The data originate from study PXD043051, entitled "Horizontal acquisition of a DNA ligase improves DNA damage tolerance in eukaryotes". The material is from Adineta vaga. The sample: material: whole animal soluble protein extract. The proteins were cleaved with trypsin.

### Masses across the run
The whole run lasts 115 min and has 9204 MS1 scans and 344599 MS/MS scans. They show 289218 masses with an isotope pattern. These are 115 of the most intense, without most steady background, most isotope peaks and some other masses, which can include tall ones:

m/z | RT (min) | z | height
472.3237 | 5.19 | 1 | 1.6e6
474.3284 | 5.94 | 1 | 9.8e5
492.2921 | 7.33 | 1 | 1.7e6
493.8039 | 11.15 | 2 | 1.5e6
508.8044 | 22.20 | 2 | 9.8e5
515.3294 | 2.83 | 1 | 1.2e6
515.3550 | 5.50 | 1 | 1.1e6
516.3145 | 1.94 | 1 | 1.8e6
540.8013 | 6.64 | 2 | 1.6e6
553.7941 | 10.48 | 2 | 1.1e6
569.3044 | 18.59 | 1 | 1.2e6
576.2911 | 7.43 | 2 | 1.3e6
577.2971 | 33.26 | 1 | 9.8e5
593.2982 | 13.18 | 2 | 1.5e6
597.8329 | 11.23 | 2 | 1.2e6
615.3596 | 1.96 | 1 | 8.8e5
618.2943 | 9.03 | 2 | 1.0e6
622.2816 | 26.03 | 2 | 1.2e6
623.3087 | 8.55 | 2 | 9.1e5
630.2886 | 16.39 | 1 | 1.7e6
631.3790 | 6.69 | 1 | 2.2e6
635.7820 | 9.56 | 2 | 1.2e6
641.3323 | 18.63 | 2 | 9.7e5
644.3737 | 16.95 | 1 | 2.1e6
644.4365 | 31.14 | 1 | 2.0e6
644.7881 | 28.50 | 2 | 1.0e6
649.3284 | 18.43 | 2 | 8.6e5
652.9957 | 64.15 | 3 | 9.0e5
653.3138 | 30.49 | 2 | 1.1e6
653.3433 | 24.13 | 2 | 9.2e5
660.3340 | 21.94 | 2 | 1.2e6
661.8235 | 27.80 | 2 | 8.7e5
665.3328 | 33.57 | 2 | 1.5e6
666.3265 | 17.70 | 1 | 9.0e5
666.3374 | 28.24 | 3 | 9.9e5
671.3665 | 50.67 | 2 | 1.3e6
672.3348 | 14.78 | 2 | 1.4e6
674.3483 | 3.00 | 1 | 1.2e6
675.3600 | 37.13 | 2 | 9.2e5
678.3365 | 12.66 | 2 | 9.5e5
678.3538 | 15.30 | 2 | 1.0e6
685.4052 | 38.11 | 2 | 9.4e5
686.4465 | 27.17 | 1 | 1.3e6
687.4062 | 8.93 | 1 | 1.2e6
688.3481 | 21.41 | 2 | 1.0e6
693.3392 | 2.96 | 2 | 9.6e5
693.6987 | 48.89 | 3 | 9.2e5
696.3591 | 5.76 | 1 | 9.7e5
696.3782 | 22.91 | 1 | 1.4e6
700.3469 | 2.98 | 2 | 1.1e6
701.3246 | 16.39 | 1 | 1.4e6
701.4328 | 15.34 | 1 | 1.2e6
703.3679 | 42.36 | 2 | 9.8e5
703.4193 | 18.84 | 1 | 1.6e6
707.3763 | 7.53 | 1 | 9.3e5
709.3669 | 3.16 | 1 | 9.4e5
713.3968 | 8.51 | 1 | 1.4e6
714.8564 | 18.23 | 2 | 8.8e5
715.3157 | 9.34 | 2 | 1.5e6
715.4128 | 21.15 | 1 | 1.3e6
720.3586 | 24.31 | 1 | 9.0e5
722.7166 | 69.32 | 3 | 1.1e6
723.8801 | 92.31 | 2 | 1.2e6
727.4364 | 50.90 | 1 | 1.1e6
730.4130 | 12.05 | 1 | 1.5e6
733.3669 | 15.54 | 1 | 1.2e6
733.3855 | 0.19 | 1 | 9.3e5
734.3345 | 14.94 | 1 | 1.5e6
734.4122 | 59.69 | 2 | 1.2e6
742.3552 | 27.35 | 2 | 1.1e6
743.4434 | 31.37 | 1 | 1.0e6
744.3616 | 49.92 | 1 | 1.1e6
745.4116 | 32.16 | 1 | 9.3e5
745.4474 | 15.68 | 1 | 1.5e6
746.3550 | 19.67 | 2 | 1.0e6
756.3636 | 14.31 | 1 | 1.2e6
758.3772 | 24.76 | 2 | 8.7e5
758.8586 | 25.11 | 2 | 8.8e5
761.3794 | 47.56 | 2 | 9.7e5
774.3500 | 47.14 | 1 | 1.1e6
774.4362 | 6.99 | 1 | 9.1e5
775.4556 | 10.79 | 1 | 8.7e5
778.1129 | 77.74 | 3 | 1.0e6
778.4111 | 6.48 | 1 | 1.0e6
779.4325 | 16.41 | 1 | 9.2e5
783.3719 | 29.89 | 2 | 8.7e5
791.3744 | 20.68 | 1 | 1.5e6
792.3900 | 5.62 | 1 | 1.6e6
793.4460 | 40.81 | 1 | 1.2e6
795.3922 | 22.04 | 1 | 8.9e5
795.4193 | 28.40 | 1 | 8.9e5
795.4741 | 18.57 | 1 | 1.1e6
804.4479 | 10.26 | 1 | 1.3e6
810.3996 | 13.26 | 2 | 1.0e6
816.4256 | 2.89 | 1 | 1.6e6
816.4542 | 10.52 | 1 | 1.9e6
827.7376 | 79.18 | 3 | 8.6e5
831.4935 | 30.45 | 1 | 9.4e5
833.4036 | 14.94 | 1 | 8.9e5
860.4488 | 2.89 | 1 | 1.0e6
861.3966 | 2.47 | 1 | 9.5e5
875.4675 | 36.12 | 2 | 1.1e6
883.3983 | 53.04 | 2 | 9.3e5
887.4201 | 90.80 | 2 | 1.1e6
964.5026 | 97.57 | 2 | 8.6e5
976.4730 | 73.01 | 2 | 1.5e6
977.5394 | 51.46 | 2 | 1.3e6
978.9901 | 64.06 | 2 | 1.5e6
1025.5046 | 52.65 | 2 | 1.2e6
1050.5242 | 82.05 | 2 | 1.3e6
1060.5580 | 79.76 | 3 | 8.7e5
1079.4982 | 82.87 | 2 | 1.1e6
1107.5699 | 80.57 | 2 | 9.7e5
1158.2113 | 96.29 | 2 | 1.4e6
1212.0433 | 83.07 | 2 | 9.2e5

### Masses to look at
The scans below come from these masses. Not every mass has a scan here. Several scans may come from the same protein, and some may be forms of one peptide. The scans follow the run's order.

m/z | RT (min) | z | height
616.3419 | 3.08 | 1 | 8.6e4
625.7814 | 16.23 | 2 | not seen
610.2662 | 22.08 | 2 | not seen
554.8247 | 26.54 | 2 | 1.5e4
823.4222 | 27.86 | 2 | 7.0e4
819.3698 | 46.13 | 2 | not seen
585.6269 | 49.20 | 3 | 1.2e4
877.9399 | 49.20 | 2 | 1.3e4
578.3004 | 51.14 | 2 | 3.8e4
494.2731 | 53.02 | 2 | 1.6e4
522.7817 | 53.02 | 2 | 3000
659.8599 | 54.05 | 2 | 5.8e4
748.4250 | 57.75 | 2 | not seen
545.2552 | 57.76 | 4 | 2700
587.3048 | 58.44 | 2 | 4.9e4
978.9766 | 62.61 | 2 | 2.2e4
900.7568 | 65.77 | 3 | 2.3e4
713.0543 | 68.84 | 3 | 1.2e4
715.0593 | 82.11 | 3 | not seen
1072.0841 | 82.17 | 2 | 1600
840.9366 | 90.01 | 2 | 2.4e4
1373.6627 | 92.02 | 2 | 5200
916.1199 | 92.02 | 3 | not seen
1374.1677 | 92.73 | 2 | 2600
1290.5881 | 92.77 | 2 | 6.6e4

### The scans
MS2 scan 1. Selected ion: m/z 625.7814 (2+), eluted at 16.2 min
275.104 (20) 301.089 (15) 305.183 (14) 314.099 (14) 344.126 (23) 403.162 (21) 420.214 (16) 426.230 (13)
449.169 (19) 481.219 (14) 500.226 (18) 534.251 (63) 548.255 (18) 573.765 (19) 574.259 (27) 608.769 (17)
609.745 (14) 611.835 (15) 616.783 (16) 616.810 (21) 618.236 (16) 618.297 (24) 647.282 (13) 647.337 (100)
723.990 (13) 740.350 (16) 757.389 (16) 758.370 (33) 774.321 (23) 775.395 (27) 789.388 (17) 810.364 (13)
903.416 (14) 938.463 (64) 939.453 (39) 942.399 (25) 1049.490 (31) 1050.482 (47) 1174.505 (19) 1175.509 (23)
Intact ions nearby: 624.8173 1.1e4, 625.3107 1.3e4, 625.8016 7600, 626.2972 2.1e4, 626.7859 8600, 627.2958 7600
What each peak is: none
Ranked matches: none found

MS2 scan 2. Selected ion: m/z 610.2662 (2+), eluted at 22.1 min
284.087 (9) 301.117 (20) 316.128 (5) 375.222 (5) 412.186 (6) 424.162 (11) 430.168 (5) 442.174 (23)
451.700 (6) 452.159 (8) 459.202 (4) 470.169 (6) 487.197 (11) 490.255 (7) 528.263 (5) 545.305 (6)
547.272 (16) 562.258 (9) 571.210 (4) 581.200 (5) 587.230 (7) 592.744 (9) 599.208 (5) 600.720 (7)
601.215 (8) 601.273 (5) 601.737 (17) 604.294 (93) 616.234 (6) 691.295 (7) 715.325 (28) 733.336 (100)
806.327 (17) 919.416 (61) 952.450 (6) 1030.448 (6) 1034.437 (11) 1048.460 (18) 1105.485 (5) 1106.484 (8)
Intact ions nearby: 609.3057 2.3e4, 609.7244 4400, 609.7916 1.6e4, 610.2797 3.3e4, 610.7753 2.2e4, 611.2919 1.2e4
What each peak is:
b3-NH3 284.087
b3 301.117
internal EW 316.128
y3 375.222
y8-NH3 2+ 451.700
a4 459.202
b4-NH3 470.169
b4 487.197
y4 490.255
y5 547.272
b5-NH3 599.208
y6 604.294
b5 616.234
y7-H2O 715.325
y7 733.336
y8 919.416
y9-H2O 1030.448
y9 1048.460
Ranked matches:
1. GNEWEGGDVEK	99%
From: Cytochrome c domain-containing protein (XAT740_LOCUS58705, A0A816GAB5, Adineta ricciae)

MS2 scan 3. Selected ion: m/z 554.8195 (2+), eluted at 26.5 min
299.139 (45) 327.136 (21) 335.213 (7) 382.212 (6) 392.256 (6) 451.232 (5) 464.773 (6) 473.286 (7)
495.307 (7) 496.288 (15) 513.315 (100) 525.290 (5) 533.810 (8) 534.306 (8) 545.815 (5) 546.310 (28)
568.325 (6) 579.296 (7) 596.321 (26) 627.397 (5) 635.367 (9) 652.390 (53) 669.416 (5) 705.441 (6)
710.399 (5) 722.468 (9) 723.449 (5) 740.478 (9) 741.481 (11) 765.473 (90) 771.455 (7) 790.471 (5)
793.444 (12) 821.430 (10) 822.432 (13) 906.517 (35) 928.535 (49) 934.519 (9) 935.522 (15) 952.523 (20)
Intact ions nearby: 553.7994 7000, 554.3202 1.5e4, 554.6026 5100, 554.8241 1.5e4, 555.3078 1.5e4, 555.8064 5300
What each peak is:
a2 299.139
b2 327.136
y5 2+ 335.213
y7-NH3 2+ 464.773
y7 2+ 473.286
y4-H2O 495.307
y4-NH3 496.288
y4 513.315
p-H2O 2+ 545.815
p-NH3 2+ 546.310
a4 568.325
b4-NH3 579.296
b4 596.321
y5-NH3 652.390
y5 669.416
y6-NH3 765.473
a6 793.444
b6 821.430
a7 906.517
y7-NH3 928.535
b7 934.519
Ranked matches:
1. YYLRPQLR	80%
2. YYIRPQLR	15%
Leucine and isoleucine cannot be told apart here.
From: Uncharacterized protein (XAT740_LOCUS38005, A0A815R4A4, Adineta ricciae)

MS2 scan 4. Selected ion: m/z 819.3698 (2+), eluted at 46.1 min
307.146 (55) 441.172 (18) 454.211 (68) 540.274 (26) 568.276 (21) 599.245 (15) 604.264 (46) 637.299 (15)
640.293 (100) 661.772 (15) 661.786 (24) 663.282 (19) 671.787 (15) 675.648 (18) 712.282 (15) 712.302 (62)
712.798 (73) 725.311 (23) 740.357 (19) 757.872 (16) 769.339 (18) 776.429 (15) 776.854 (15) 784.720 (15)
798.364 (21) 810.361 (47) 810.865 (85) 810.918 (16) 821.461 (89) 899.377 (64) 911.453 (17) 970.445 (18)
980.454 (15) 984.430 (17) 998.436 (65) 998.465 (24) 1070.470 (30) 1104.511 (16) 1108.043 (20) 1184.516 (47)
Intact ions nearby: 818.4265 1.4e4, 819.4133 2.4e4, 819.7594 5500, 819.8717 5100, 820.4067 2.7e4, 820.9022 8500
What each peak is:
y2 307.146
internal TDHS 441.172
y3 454.211
b5 568.276
y9 2+ 604.264
b6-H2O 637.299
y4 640.293
y10 2+ 661.772
y11 2+ 712.302
y11 2+ iso1 712.798
p-H2O 2+ 810.361
p-NH3 2+ 810.865
b8 899.377
a9 970.445
b9 998.436
y8 1070.470
b10 1184.516
Ranked matches:
1. TLTDHSDEVWFC[+57.0215]K	99%
From: CTLH domain-containing protein (EDS130_LOCUS16981, A0A814JRT7, Adineta ricciae)

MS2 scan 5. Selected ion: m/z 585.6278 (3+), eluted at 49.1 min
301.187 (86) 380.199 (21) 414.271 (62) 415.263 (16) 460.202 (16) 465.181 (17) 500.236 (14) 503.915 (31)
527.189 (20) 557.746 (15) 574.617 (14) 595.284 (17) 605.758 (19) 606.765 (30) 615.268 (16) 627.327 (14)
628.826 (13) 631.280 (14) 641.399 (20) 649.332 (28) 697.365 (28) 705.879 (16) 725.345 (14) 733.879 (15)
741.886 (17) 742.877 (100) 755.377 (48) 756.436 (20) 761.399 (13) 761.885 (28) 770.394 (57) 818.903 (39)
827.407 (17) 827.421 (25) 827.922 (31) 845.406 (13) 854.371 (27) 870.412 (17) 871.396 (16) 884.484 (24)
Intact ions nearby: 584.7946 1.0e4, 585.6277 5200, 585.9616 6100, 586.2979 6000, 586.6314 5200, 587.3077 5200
What each peak is:
y3 301.187
y4 414.271
b8 2+ 500.236
b9 2+ 557.746
b5 595.284
b10-H2O 2+ 605.758
y6 641.399
y11 2+ 649.332
y12-NH3 2+ 697.365
y12 2+ 705.879
y7 756.436
y13-H2O 2+ 761.399
y13-NH3 2+ 761.885
y13 2+ 770.394
y14-NH3 2+ 818.903
y14 2+ 827.421
y14 2+ iso1 827.922
b7-NH3 854.371
b7 871.396
y8 884.484
Ranked matches:
1. TNEIHFEQDNLLPGK	99%
From: Uncharacterized protein (XAT740_LOCUS38005, A0A815R4A4, Adineta ricciae)

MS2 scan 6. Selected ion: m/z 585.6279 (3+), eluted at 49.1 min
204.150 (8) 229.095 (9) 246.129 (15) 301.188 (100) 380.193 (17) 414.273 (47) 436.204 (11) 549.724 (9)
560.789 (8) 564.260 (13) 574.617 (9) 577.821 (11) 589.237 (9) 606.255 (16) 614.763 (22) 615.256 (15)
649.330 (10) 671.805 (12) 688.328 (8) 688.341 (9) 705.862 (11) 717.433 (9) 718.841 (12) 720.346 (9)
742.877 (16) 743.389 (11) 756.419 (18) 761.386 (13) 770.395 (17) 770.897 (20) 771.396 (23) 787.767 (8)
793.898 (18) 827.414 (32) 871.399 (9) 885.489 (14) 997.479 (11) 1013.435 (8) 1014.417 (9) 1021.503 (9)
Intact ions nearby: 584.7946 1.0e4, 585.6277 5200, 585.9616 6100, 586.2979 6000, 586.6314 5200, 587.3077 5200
Same precursor as scan 5 and at about the same time. Recurring here: scan 5's b7, y3, y4, y7, y11 2+, y13 2+ and y14 2+.
What each peak is:
y3 301.188
internal EIH 380.193
y4 414.273
b7 2+ 436.204
b10-NH3 2+ 606.255
b10 2+ 614.763
y11 2+ 649.330
y12 2+ 705.862
b12-H2O 2+ 718.841
y7 756.419
y13-H2O 2+ 761.386
y13 2+ 770.395
y13 2+ iso1 770.897
y13 2+ iso2 771.396
y14 2+ 827.414
b7 871.399
Ranked matches:
1. TNEIHFEQDNLLPGK	99%
From: Uncharacterized protein (XAT740_LOCUS38005, A0A815R4A4, Adineta ricciae)

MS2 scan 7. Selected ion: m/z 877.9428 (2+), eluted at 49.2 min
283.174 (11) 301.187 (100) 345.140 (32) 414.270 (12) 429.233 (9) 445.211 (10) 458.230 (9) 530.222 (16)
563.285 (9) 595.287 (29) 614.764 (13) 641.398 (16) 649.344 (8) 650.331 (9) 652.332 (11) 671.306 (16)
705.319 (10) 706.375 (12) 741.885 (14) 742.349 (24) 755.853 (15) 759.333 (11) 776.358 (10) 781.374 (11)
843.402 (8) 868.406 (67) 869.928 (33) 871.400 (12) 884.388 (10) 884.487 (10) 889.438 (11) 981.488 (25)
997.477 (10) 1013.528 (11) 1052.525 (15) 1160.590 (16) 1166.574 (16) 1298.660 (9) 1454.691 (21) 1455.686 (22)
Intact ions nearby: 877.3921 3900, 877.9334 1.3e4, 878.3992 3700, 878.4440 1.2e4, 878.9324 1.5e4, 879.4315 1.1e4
Same neutral mass as scan 6, in a different charge state and at about the same time. Recurring here: scan 6's b7, b10 2+, y3 and y4.
What each peak is:
y3 301.187
b3 345.140
y4 414.270
b4 458.230
b5 595.287
b10 2+ 614.764
y6 641.398
b11 2+ 671.306
b6 742.349
a7 843.402
b7 871.400
y8 884.487
y9 1013.528
y10 1160.590
b12 1454.691
b12 iso1 1455.686
Ranked matches:
1. TNEIHFEQDNLLPGK	99%
From: Uncharacterized protein (XAT740_LOCUS38005, A0A815R4A4, Adineta ricciae)

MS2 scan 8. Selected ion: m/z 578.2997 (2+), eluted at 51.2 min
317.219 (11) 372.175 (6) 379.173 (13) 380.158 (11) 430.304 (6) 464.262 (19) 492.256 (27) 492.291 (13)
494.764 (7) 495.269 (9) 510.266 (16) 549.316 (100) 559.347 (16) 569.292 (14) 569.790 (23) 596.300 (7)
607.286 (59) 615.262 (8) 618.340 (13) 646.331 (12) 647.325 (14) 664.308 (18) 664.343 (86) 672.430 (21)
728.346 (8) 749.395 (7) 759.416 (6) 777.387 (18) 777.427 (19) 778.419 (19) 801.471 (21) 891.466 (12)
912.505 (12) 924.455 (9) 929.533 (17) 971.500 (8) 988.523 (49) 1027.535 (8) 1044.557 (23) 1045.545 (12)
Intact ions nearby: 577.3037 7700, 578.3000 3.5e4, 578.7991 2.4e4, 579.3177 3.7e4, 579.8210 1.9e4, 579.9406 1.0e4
What each peak is:
b4 380.158
y4 492.291
y5 549.316
p-H2O 2+ 569.292
p-NH3 2+ 569.790
b6 607.286
y6-NH3 646.331
b7 664.308
a8 749.395
y7-NH3 759.416
b8 777.387
b9 924.455
y10-NH3 1027.535
y10 1044.557
Ranked matches:
1. [-17.0265]-QGPNLNGLFGR	99%
From: Cytochrome c domain-containing protein (XAT740_LOCUS58705, A0A816GAB5, Adineta ricciae)

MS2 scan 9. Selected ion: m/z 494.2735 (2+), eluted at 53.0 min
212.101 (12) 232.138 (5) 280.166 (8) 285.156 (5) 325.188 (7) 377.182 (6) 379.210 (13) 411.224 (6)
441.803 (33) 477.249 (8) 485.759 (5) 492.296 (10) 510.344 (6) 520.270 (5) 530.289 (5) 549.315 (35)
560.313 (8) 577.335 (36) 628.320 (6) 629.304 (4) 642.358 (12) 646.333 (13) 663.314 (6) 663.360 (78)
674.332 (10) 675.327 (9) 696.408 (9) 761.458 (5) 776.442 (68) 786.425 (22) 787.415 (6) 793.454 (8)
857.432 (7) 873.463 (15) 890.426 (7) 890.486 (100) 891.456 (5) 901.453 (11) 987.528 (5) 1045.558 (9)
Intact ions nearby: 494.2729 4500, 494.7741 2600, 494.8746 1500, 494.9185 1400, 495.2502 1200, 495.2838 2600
Against scan 8, this peptide measures about 168.05 Da lighter. Recurring here: scan 8's y4 and y5. Shifted by that mass: scan 8's b4 to 212.101 (b2 here).
What each peak is:
b2 212.101
y2 232.138
internal LNG 285.156
b3 325.188
y3 379.210
p-NH3 2+ 485.759
y4 492.296
y5 549.315
y6-NH3 646.333
y6 663.360
y7 776.442
y8-NH3 873.463
y8 890.486
Ranked matches:
1. PNLNGLFGR	99%
From: Cytochrome c domain-containing protein (XAT740_LOCUS58705, A0A816GAB5, Adineta ricciae)

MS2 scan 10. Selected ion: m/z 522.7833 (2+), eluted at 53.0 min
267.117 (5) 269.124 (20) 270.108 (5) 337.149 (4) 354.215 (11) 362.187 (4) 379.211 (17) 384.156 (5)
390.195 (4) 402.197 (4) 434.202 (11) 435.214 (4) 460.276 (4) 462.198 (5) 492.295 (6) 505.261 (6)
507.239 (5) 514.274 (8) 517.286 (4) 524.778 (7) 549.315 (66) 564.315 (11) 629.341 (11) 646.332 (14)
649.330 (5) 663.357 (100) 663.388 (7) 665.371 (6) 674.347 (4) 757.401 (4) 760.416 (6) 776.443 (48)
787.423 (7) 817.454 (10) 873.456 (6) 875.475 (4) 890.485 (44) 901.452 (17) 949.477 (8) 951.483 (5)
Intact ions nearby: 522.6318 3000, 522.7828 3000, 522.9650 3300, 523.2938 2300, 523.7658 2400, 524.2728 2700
Against scan 9, this peptide measures about 57.02 Da heavier. The two peak together, so the shorter may have broken off the longer in the ion source. Shared peaks include that scan's y3, y4, y5, y6, y7 and y8. Shifted by that mass: that scan's b2 to 269.124 (b3 here).
What each peak is:
b3 269.124
y3-NH3 362.187
y3 379.211
y4 492.295
p-NH3 2+ 514.274
y5 549.315
y6-NH3 646.332
b7-NH3 649.330
y6 663.357
y7 776.443
y8-NH3 873.456
y8 890.485
Ranked matches:
1. GPNLNGLFGR	99%
From: Cytochrome c domain-containing protein (XAT740_LOCUS58705, A0A816GAB5, Adineta ricciae)

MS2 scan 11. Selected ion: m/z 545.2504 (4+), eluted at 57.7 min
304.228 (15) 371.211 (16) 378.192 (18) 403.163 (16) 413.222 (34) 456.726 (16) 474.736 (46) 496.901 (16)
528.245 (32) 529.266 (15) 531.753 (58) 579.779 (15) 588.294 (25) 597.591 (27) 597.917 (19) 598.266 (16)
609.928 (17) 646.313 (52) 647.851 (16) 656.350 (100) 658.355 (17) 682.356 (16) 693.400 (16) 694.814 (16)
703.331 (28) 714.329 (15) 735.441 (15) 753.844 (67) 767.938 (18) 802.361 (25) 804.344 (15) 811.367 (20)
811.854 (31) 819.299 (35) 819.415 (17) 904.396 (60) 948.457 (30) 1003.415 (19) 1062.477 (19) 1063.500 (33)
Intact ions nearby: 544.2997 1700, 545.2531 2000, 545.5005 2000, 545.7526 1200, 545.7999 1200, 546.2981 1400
What each peak is: none
Ranked matches: none found

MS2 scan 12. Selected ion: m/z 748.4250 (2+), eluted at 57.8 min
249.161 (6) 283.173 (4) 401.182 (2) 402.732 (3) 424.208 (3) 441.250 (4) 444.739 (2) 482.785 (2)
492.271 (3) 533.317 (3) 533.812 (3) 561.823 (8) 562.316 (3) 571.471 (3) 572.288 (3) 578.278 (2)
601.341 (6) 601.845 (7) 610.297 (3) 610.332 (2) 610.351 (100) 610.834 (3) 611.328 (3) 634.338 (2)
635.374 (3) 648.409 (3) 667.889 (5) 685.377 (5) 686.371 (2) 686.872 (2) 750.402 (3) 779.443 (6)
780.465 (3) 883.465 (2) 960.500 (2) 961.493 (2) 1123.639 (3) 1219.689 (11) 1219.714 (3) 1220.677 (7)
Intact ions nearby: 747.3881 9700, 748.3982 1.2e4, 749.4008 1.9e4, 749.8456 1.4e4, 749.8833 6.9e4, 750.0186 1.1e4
What each peak is:
a2 249.161
internal PGTK[+57.0215] 441.250
y8 2+ 482.785
y9 2+ 533.317
y10 2+ 561.823
internal PGTK[+57.0215]M 572.288
y11-H2O 2+ 601.341
y11-NH3 2+ 601.845
y11 2+ 610.351
y6 648.409
y7 779.443
y11 1219.689
Ranked matches:
1. YIPGTK[+57.0215]MIFAGLK	70%
2. other	30%
From: Cytochrome c domain-containing protein (XAT740_LOCUS58705, A0A816GAB5, Adineta ricciae), if the peptide is right

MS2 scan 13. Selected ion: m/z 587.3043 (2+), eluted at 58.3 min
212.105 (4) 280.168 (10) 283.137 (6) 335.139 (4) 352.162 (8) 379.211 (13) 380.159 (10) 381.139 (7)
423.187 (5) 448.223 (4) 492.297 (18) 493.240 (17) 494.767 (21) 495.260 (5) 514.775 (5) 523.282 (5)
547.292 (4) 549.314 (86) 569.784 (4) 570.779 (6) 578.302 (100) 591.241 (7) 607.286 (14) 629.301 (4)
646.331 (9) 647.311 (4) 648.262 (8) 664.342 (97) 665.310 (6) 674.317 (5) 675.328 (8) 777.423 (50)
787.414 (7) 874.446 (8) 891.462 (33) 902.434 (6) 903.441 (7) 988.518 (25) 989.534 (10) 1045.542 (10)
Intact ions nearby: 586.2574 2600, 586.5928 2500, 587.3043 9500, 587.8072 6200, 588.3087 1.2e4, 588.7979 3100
Relative to scan 10, this peptide measures about 129.04 Da heavier. Recurring here: scan 10's y3, y4 and y5.
What each peak is:
internal PN 212.105
b3 283.137
y3 379.211
b4-NH3 380.159
y4 492.297
b5-NH3 493.240
y9 2+ 494.767
y10 2+ 523.282
y5 549.314
p-H2O 2+ 578.302
b6-H2O 607.286
y6-NH3 647.311
y6 664.342
y7 777.423
y8-NH3 874.446
y8 891.462
y9 988.518
y10 1045.542
Ranked matches:
1. QGPNLN[+0.9840]GLFGR	99%
From: Cytochrome c domain-containing protein (XAT740_LOCUS58705, A0A816GAB5, Adineta ricciae)

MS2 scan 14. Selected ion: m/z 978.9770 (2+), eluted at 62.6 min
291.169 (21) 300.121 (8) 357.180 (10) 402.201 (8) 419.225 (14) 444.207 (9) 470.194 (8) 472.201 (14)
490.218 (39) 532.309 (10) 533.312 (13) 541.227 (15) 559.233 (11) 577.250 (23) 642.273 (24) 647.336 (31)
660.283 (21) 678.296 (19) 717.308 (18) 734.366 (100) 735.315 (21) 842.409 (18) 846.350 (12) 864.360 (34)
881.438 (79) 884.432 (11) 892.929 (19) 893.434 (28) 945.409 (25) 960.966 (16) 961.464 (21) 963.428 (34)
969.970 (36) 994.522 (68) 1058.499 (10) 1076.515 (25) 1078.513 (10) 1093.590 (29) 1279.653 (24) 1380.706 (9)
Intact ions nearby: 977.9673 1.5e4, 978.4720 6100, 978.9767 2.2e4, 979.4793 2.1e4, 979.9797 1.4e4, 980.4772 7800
What each peak is:
y3 291.169
b4-H2O 357.180
y4-NH3 402.201
y4 419.225
internal SDLQ 444.207
b5-H2O 472.201
b5 490.218
y5 532.309
b6-H2O 559.233
b6 577.250
y6 647.336
b7-H2O 660.283
b7 678.296
b8-H2O 717.308
y7 734.366
b8 735.315
y16 2+ 842.409
b9-H2O 846.350
b9 864.360
y8 881.438
y17 2+ 892.929
y17 2+ iso1 893.434
b10-H2O 945.409
b10 963.428
p-H2O 2+ 969.970
y9 994.522
b11-H2O 1058.499
b11 1076.515
y10 1093.590
y12 1279.653
y13 1380.706
Ranked matches:
1. TATTDSTGEVLFSDLQSGK	99%
From: Uncharacterized protein (XAT740_LOCUS38005, A0A815R4A4, Adineta ricciae)

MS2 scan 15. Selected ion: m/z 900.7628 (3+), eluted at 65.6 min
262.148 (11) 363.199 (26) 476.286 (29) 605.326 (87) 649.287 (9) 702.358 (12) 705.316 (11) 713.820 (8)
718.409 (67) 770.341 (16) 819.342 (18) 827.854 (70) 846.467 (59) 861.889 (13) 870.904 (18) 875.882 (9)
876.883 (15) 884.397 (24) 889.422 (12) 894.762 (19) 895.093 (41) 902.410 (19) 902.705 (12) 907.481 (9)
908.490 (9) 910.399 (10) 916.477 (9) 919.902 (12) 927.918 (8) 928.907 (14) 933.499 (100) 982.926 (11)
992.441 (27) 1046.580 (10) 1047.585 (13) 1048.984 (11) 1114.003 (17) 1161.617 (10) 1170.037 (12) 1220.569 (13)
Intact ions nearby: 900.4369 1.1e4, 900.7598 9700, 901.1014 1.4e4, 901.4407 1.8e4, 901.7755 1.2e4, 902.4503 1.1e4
What each peak is:
y2 262.148
y3 363.199
y4 476.286
y5 605.326
b11 2+ 649.287
y12 2+ 702.358
y6 718.409
b13 2+ 770.341
b14-NH3 2+ 819.342
b14 2+ 827.854
y7 846.467
b15-NH3 2+ 875.882
b15 2+ 884.397
p-H2O 3+ 894.762
p-NH3 3+ 895.093
b8 907.481
b8 iso1 908.490
y8-NH3 916.477
b16 2+ 927.918
y8 933.499
b17-H2O 2+ 982.926
y9 1046.580
y9 iso1 1047.585
y10 1161.617
Ranked matches:
1. LNGVIHC[+57.0215]IDDC[+57.0215]QNDLSQLELTSR	99%
From: Uncharacterized protein (XAT740_LOCUS38005, A0A815R4A4, Adineta ricciae)

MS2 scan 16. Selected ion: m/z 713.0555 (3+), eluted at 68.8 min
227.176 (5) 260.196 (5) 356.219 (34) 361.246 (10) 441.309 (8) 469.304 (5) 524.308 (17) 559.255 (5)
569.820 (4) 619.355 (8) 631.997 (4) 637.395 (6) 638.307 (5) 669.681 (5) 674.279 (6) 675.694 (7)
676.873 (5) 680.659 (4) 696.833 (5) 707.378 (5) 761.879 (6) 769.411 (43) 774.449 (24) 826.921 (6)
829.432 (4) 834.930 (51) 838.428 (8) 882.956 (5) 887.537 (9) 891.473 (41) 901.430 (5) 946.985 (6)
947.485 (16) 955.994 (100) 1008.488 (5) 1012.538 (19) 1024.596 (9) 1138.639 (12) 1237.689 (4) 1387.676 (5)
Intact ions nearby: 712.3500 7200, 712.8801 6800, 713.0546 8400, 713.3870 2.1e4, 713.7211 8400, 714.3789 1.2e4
What each peak is:
b2 227.176
y2 260.196
b3 356.219
y3 361.246
a4 441.309
b4 469.304
y4 524.308
y5 637.395
b7 769.411
y6 774.449
y7 887.537
y8 1024.596
Ranked matches:
1. IIEIADNDVQHIHLYTIK at M+2	75%
2. IIEIADN[+0.9840]DVQHIHLYTIK at M+1	15%
The 1 Da shift has two readings: isotope or deamidation.
From: Uncharacterized protein (XAT740_LOCUS38005, A0A815R4A4, Adineta ricciae)

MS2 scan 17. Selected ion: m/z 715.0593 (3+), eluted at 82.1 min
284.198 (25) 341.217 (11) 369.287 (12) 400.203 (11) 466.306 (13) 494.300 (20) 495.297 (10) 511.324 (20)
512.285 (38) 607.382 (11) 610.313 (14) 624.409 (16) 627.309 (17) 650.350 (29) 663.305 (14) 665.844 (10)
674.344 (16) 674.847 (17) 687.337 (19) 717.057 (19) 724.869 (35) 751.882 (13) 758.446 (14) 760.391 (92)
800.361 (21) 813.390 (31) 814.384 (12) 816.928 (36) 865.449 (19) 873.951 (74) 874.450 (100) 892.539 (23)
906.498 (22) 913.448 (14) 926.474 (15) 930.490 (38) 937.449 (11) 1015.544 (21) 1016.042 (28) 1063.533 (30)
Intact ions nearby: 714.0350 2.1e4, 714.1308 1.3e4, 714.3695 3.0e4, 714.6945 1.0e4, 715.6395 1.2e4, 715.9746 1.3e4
What each peak is:
b3 284.198
internal LLN 341.217
b5-NH3 494.300
b5 511.324
y4 512.285
b6-NH3 607.382
y10 2+ 610.313
b6 624.409
y5 627.309
y11 2+ 674.344
y11 2+ iso1 674.847
y12 2+ 724.869
y13-NH3 2+ 751.882
y13 2+ 760.391
y6 813.390
y14 2+ 816.928
y15 2+ 873.951
y15 2+ iso1 874.450
y7 926.474
y16 2+ 930.490
y18 2+ 1015.544
y18 2+ iso1 1016.042
y8 1063.533
Ranked matches:
1. LGLLNIATQGVHLWDLHDK	99%
From: CTLH domain-containing protein (EDS130_LOCUS16981, A0A814JRT7, Adineta ricciae)

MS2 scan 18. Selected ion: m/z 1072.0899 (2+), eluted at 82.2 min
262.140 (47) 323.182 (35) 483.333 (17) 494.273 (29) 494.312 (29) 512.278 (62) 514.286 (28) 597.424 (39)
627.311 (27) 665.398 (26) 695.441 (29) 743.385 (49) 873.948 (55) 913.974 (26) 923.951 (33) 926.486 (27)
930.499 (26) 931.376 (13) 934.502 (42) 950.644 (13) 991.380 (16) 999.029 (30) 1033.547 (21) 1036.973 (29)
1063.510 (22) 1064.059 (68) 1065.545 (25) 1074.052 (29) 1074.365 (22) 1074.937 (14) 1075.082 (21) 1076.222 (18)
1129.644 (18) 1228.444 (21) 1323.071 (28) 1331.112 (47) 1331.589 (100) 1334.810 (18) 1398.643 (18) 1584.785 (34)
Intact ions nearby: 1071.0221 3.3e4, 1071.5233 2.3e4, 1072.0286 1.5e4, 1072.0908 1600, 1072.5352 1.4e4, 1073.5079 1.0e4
Same neutral mass as scan 17, at another charge and at about the same time. The peaks in common include that scan's y4, y5, y7, y15 2+ and y16 2+.
What each peak is:
y2 262.140
y4-H2O 494.273
y4 512.278
y5 627.311
b7 695.441
y15 2+ 873.948
y7 926.486
y16 2+ 930.499
b18 2+ 999.029
Ranked matches:
1. LGLLNIATQGVHLWDLHDK	90%
From: CTLH domain-containing protein (EDS130_LOCUS16981, A0A814JRT7, Adineta ricciae)

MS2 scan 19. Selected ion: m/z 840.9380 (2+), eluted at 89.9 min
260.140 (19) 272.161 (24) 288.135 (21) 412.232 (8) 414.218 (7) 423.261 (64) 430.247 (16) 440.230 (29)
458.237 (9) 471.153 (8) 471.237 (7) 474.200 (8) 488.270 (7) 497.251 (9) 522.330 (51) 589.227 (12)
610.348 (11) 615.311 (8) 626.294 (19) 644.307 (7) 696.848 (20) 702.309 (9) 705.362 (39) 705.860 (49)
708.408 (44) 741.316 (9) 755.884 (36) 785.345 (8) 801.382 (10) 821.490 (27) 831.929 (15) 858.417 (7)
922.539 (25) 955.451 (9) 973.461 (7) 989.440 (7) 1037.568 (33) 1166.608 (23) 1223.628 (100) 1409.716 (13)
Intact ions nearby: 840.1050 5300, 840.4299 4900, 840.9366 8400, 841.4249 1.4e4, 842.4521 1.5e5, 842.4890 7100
What each peak is:
internal TW-CO 260.140
b3 272.161
internal TW 288.135
y3 423.261
a4 430.247
b4-H2O 440.230
b4 458.237
internal TWGE 474.200
b5-H2O 497.251
y4 522.330
b6-H2O 626.294
b6 644.307
y11-NH3 2+ 696.848
y11 2+ 705.362
y11 2+ iso1 705.860
y5 708.408
b7-H2O 741.316
y12 2+ 755.884
y6 821.490
p-H2O 2+ 831.929
y7 922.539
b9-H2O 955.451
b9 973.461
y8 1037.568
y9 1166.608
y10 1223.628
y11 1409.716
Ranked matches:
1. GITWGEDTLWVYLK	99%
From: Cytochrome c domain-containing protein (XAT740_LOCUS58705, A0A816GAB5, Adineta ricciae)

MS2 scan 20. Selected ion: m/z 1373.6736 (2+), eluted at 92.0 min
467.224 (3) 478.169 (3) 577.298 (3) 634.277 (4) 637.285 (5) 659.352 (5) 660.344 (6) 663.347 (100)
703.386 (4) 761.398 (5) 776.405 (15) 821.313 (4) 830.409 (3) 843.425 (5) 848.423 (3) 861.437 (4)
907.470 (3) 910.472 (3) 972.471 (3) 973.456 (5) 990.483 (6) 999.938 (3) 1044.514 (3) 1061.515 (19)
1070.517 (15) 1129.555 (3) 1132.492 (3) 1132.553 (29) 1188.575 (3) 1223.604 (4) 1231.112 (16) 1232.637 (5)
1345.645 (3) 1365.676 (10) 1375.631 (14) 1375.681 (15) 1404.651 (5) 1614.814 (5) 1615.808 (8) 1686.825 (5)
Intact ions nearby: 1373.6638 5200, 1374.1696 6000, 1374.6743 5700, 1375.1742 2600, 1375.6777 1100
What each peak is:
y3 467.224
b6 659.352
y5 663.347
y14 2+ 843.425
b8 861.437
y7 907.470
b9-H2O 972.471
b9 990.483
y18 2+ 1044.514
b10 1061.515
b11 1132.553
y21 2+ 1231.112
y11 1404.651
y13 1614.814
y13 iso1 1615.808
Ranked matches:
1. DGIPIYTTEAAPINGYYMIPVYER	90%
From: Uncharacterized protein (XAT740_LOCUS38005, A0A815R4A4, Adineta ricciae)

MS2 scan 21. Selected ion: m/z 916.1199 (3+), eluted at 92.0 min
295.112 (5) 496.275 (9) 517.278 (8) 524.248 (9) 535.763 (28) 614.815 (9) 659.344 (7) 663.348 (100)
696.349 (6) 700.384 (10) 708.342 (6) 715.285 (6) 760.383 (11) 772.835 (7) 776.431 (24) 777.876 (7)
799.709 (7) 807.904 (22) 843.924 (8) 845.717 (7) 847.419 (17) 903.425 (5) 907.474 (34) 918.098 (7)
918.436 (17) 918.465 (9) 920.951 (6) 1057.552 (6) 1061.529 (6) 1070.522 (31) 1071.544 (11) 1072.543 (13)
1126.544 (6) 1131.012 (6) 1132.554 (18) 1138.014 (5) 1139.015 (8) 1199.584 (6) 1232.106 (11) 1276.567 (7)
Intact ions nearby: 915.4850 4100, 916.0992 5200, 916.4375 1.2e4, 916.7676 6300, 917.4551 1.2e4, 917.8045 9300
The same neutral mass as scan 20, at another charge and at about the same time. Recurring here: that scan's b6, b10, b11, y5 and y7.
What each peak is:
internal YM 295.112
b5 496.275
y8 2+ 535.763
b6 659.344
y5 663.348
b7 760.383
y6 776.431
y13 2+ 807.904
y7 907.474
b10 1061.529
y8 1070.522
b11 1132.554
Ranked matches:
1. DGIPIYTTEAAPINGYYMIPVYER	90%
From: Uncharacterized protein (XAT740_LOCUS38005, A0A815R4A4, Adineta ricciae)

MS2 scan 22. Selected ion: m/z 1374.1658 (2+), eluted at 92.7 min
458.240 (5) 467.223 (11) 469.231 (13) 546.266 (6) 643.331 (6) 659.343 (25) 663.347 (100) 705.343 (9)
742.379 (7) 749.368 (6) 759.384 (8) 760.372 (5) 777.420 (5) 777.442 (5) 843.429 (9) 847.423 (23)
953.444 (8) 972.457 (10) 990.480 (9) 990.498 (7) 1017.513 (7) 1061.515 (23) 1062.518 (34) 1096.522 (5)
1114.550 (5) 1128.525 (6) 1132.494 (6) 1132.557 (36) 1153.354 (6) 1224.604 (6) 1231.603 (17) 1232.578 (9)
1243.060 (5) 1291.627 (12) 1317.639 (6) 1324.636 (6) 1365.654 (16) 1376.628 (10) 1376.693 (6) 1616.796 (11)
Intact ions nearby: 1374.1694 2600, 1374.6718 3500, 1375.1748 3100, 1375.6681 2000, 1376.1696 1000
Relative to scan 21, the neutral mass is about 0.98 Da heavier. Shared peaks include that scan's b6, b10, b11 and y5.
What each peak is:
y3 467.223
b6 659.343
y5 663.347
internal PIYTTE 705.343
b7-H2O 742.379
b8-H2O 843.429
b9 990.480
b10 1061.515
b11-H2O 1114.550
b11 1132.557
y21 2+ 1231.603
p-NH3 2+ 1365.654
Ranked matches:
1. DGIPIYTTEAAPIN[+0.9840]GYYMIPVYER	50%
2. other	50%
From: Uncharacterized protein (XAT740_LOCUS38005, A0A815R4A4, Adineta ricciae), if the peptide is right

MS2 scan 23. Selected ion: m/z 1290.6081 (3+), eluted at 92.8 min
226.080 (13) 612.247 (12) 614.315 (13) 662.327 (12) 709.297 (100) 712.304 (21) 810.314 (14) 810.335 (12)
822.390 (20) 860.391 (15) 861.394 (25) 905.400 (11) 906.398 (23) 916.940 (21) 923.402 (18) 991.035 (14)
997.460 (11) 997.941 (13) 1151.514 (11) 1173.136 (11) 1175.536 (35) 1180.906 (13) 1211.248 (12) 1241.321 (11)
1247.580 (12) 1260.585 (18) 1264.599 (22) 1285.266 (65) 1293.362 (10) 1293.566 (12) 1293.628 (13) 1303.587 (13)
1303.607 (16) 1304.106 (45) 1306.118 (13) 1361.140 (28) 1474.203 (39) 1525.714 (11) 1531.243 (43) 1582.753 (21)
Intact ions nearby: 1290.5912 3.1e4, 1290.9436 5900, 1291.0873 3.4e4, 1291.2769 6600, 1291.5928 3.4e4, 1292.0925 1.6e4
What each peak is:
b2-H2O 226.080
y5 612.247
y6 709.297
b7 810.335
y7 822.390
b8-H2O 905.400
b8-NH3 906.398
b8 923.402
b10 1151.514
b11-NH3 1247.580
b11 1264.599
Ranked matches:
1. ENSYTNTIDLLSGLNEVC[+57.0215]LPN[+0.9840]HGVYELIPSSC[+57.0215]MK at M+1	25%
2. ENSYTNTIDLLSGLN[+0.9840]EVC[+57.0215]LPNHGVYELIPSSC[+57.0215]MK at M+1	25%
3. ENSYTNTIDLLSGLNEVC[+57.0215]LPNHGVYELIPSSC[+57.0215]MK at M+2	10%
4. other	40%
The 1 Da shift has two readings: isotope or deamidation.
From: Uncharacterized protein (XAT740_LOCUS38005, A0A815R4A4, Adineta ricciae), if the peptide is right

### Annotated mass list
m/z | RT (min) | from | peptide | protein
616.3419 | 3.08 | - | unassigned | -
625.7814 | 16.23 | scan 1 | unassigned | -
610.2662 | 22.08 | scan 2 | GNEWEGGDVEK | Cytochrome c domain-containing protein (A0A816GAB5)
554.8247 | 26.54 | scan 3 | YYLRPQLR (I or L uncertain) | Uncharacterized protein (A0A815R4A4)
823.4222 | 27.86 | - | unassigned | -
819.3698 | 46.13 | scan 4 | TLTDHSDEVWFC[+57.0215]K | CTLH domain-containing protein (A0A814JRT7)
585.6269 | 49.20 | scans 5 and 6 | TNEIHFEQDNLLPGK | Uncharacterized protein (A0A815R4A4)
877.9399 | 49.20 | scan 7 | TNEIHFEQDNLLPGK | Uncharacterized protein (A0A815R4A4)
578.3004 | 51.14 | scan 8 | [-17.0265]-QGPNLNGLFGR | Cytochrome c domain-containing protein (A0A816GAB5)
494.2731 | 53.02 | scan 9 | PNLNGLFGR | Cytochrome c domain-containing protein (A0A816GAB5)
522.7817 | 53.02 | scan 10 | GPNLNGLFGR | Cytochrome c domain-containing protein (A0A816GAB5)
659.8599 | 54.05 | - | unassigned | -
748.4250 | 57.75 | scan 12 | YIPGTK[+57.0215]MIFAGLK (uncertain) | Cytochrome c domain-containing protein (A0A816GAB5), if the peptide is right
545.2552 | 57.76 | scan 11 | unassigned | -
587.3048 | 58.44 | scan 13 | QGPNLN[+0.9840]GLFGR | Cytochrome c domain-containing protein (A0A816GAB5)
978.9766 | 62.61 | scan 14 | TATTDSTGEVLFSDLQSGK | Uncharacterized protein (A0A815R4A4)
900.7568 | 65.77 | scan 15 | LNGVIHC[+57.0215]IDDC[+57.0215]QNDLSQLELTSR | Uncharacterized protein (A0A815R4A4)
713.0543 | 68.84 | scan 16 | IIEIADNDVQHIHLYTIK at M+2 (uncertain) | Uncharacterized protein (A0A815R4A4)
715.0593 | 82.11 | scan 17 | LGLLNIATQGVHLWDLHDK | CTLH domain-containing protein (A0A814JRT7)
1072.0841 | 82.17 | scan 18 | LGLLNIATQGVHLWDLHDK | CTLH domain-containing protein (A0A814JRT7)
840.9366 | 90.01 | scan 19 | GITWGEDTLWVYLK | Cytochrome c domain-containing protein (A0A816GAB5)
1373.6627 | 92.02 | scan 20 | DGIPIYTTEAAPINGYYMIPVYER | Uncharacterized protein (A0A815R4A4)
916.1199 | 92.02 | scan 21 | DGIPIYTTEAAPINGYYMIPVYER | Uncharacterized protein (A0A815R4A4)
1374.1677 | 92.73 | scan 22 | DGIPIYTTEAAPIN[+0.9840]GYYMIPVYER (uncertain) | Uncharacterized protein (A0A815R4A4), if the peptide is right
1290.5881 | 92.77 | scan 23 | ENSYTNTIDLLSGLNEVC[+57.0215]LPN[+0.9840]HGVYELIPSSC[+57.0215]MK at M+1 (only a guess) | Uncharacterized protein (A0A815R4A4), if the peptide is right

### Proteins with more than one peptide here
- Scans 2, 8, 9, 10, 13 and 19: 5 peptides of Cytochrome c domain-containing protein (XAT740_LOCUS58705, A0A816GAB5, Adineta ricciae). These scans cover residues 195-205, 228-238 and 256-269 of its 303 residues. Scan 12 may belong here too.
- Scans 3, 5, 6, 7, 14, 15, 16, 20 and 21: 6 peptides of Uncharacterized protein (XAT740_LOCUS38005, A0A815R4A4, Adineta ricciae). These scans cover residues 49-72, 505-527, 543-557, 886-912 and 1021-1038 of its 1230 residues. Scans 22 and 23 may belong here too.
- Scans 4, 17 and 18: 2 peptides of CTLH domain-containing protein (EDS130_LOCUS16981, A0A814JRT7, Adineta ricciae). These scans cover residues 336-348 and 525-543 of its 645 residues.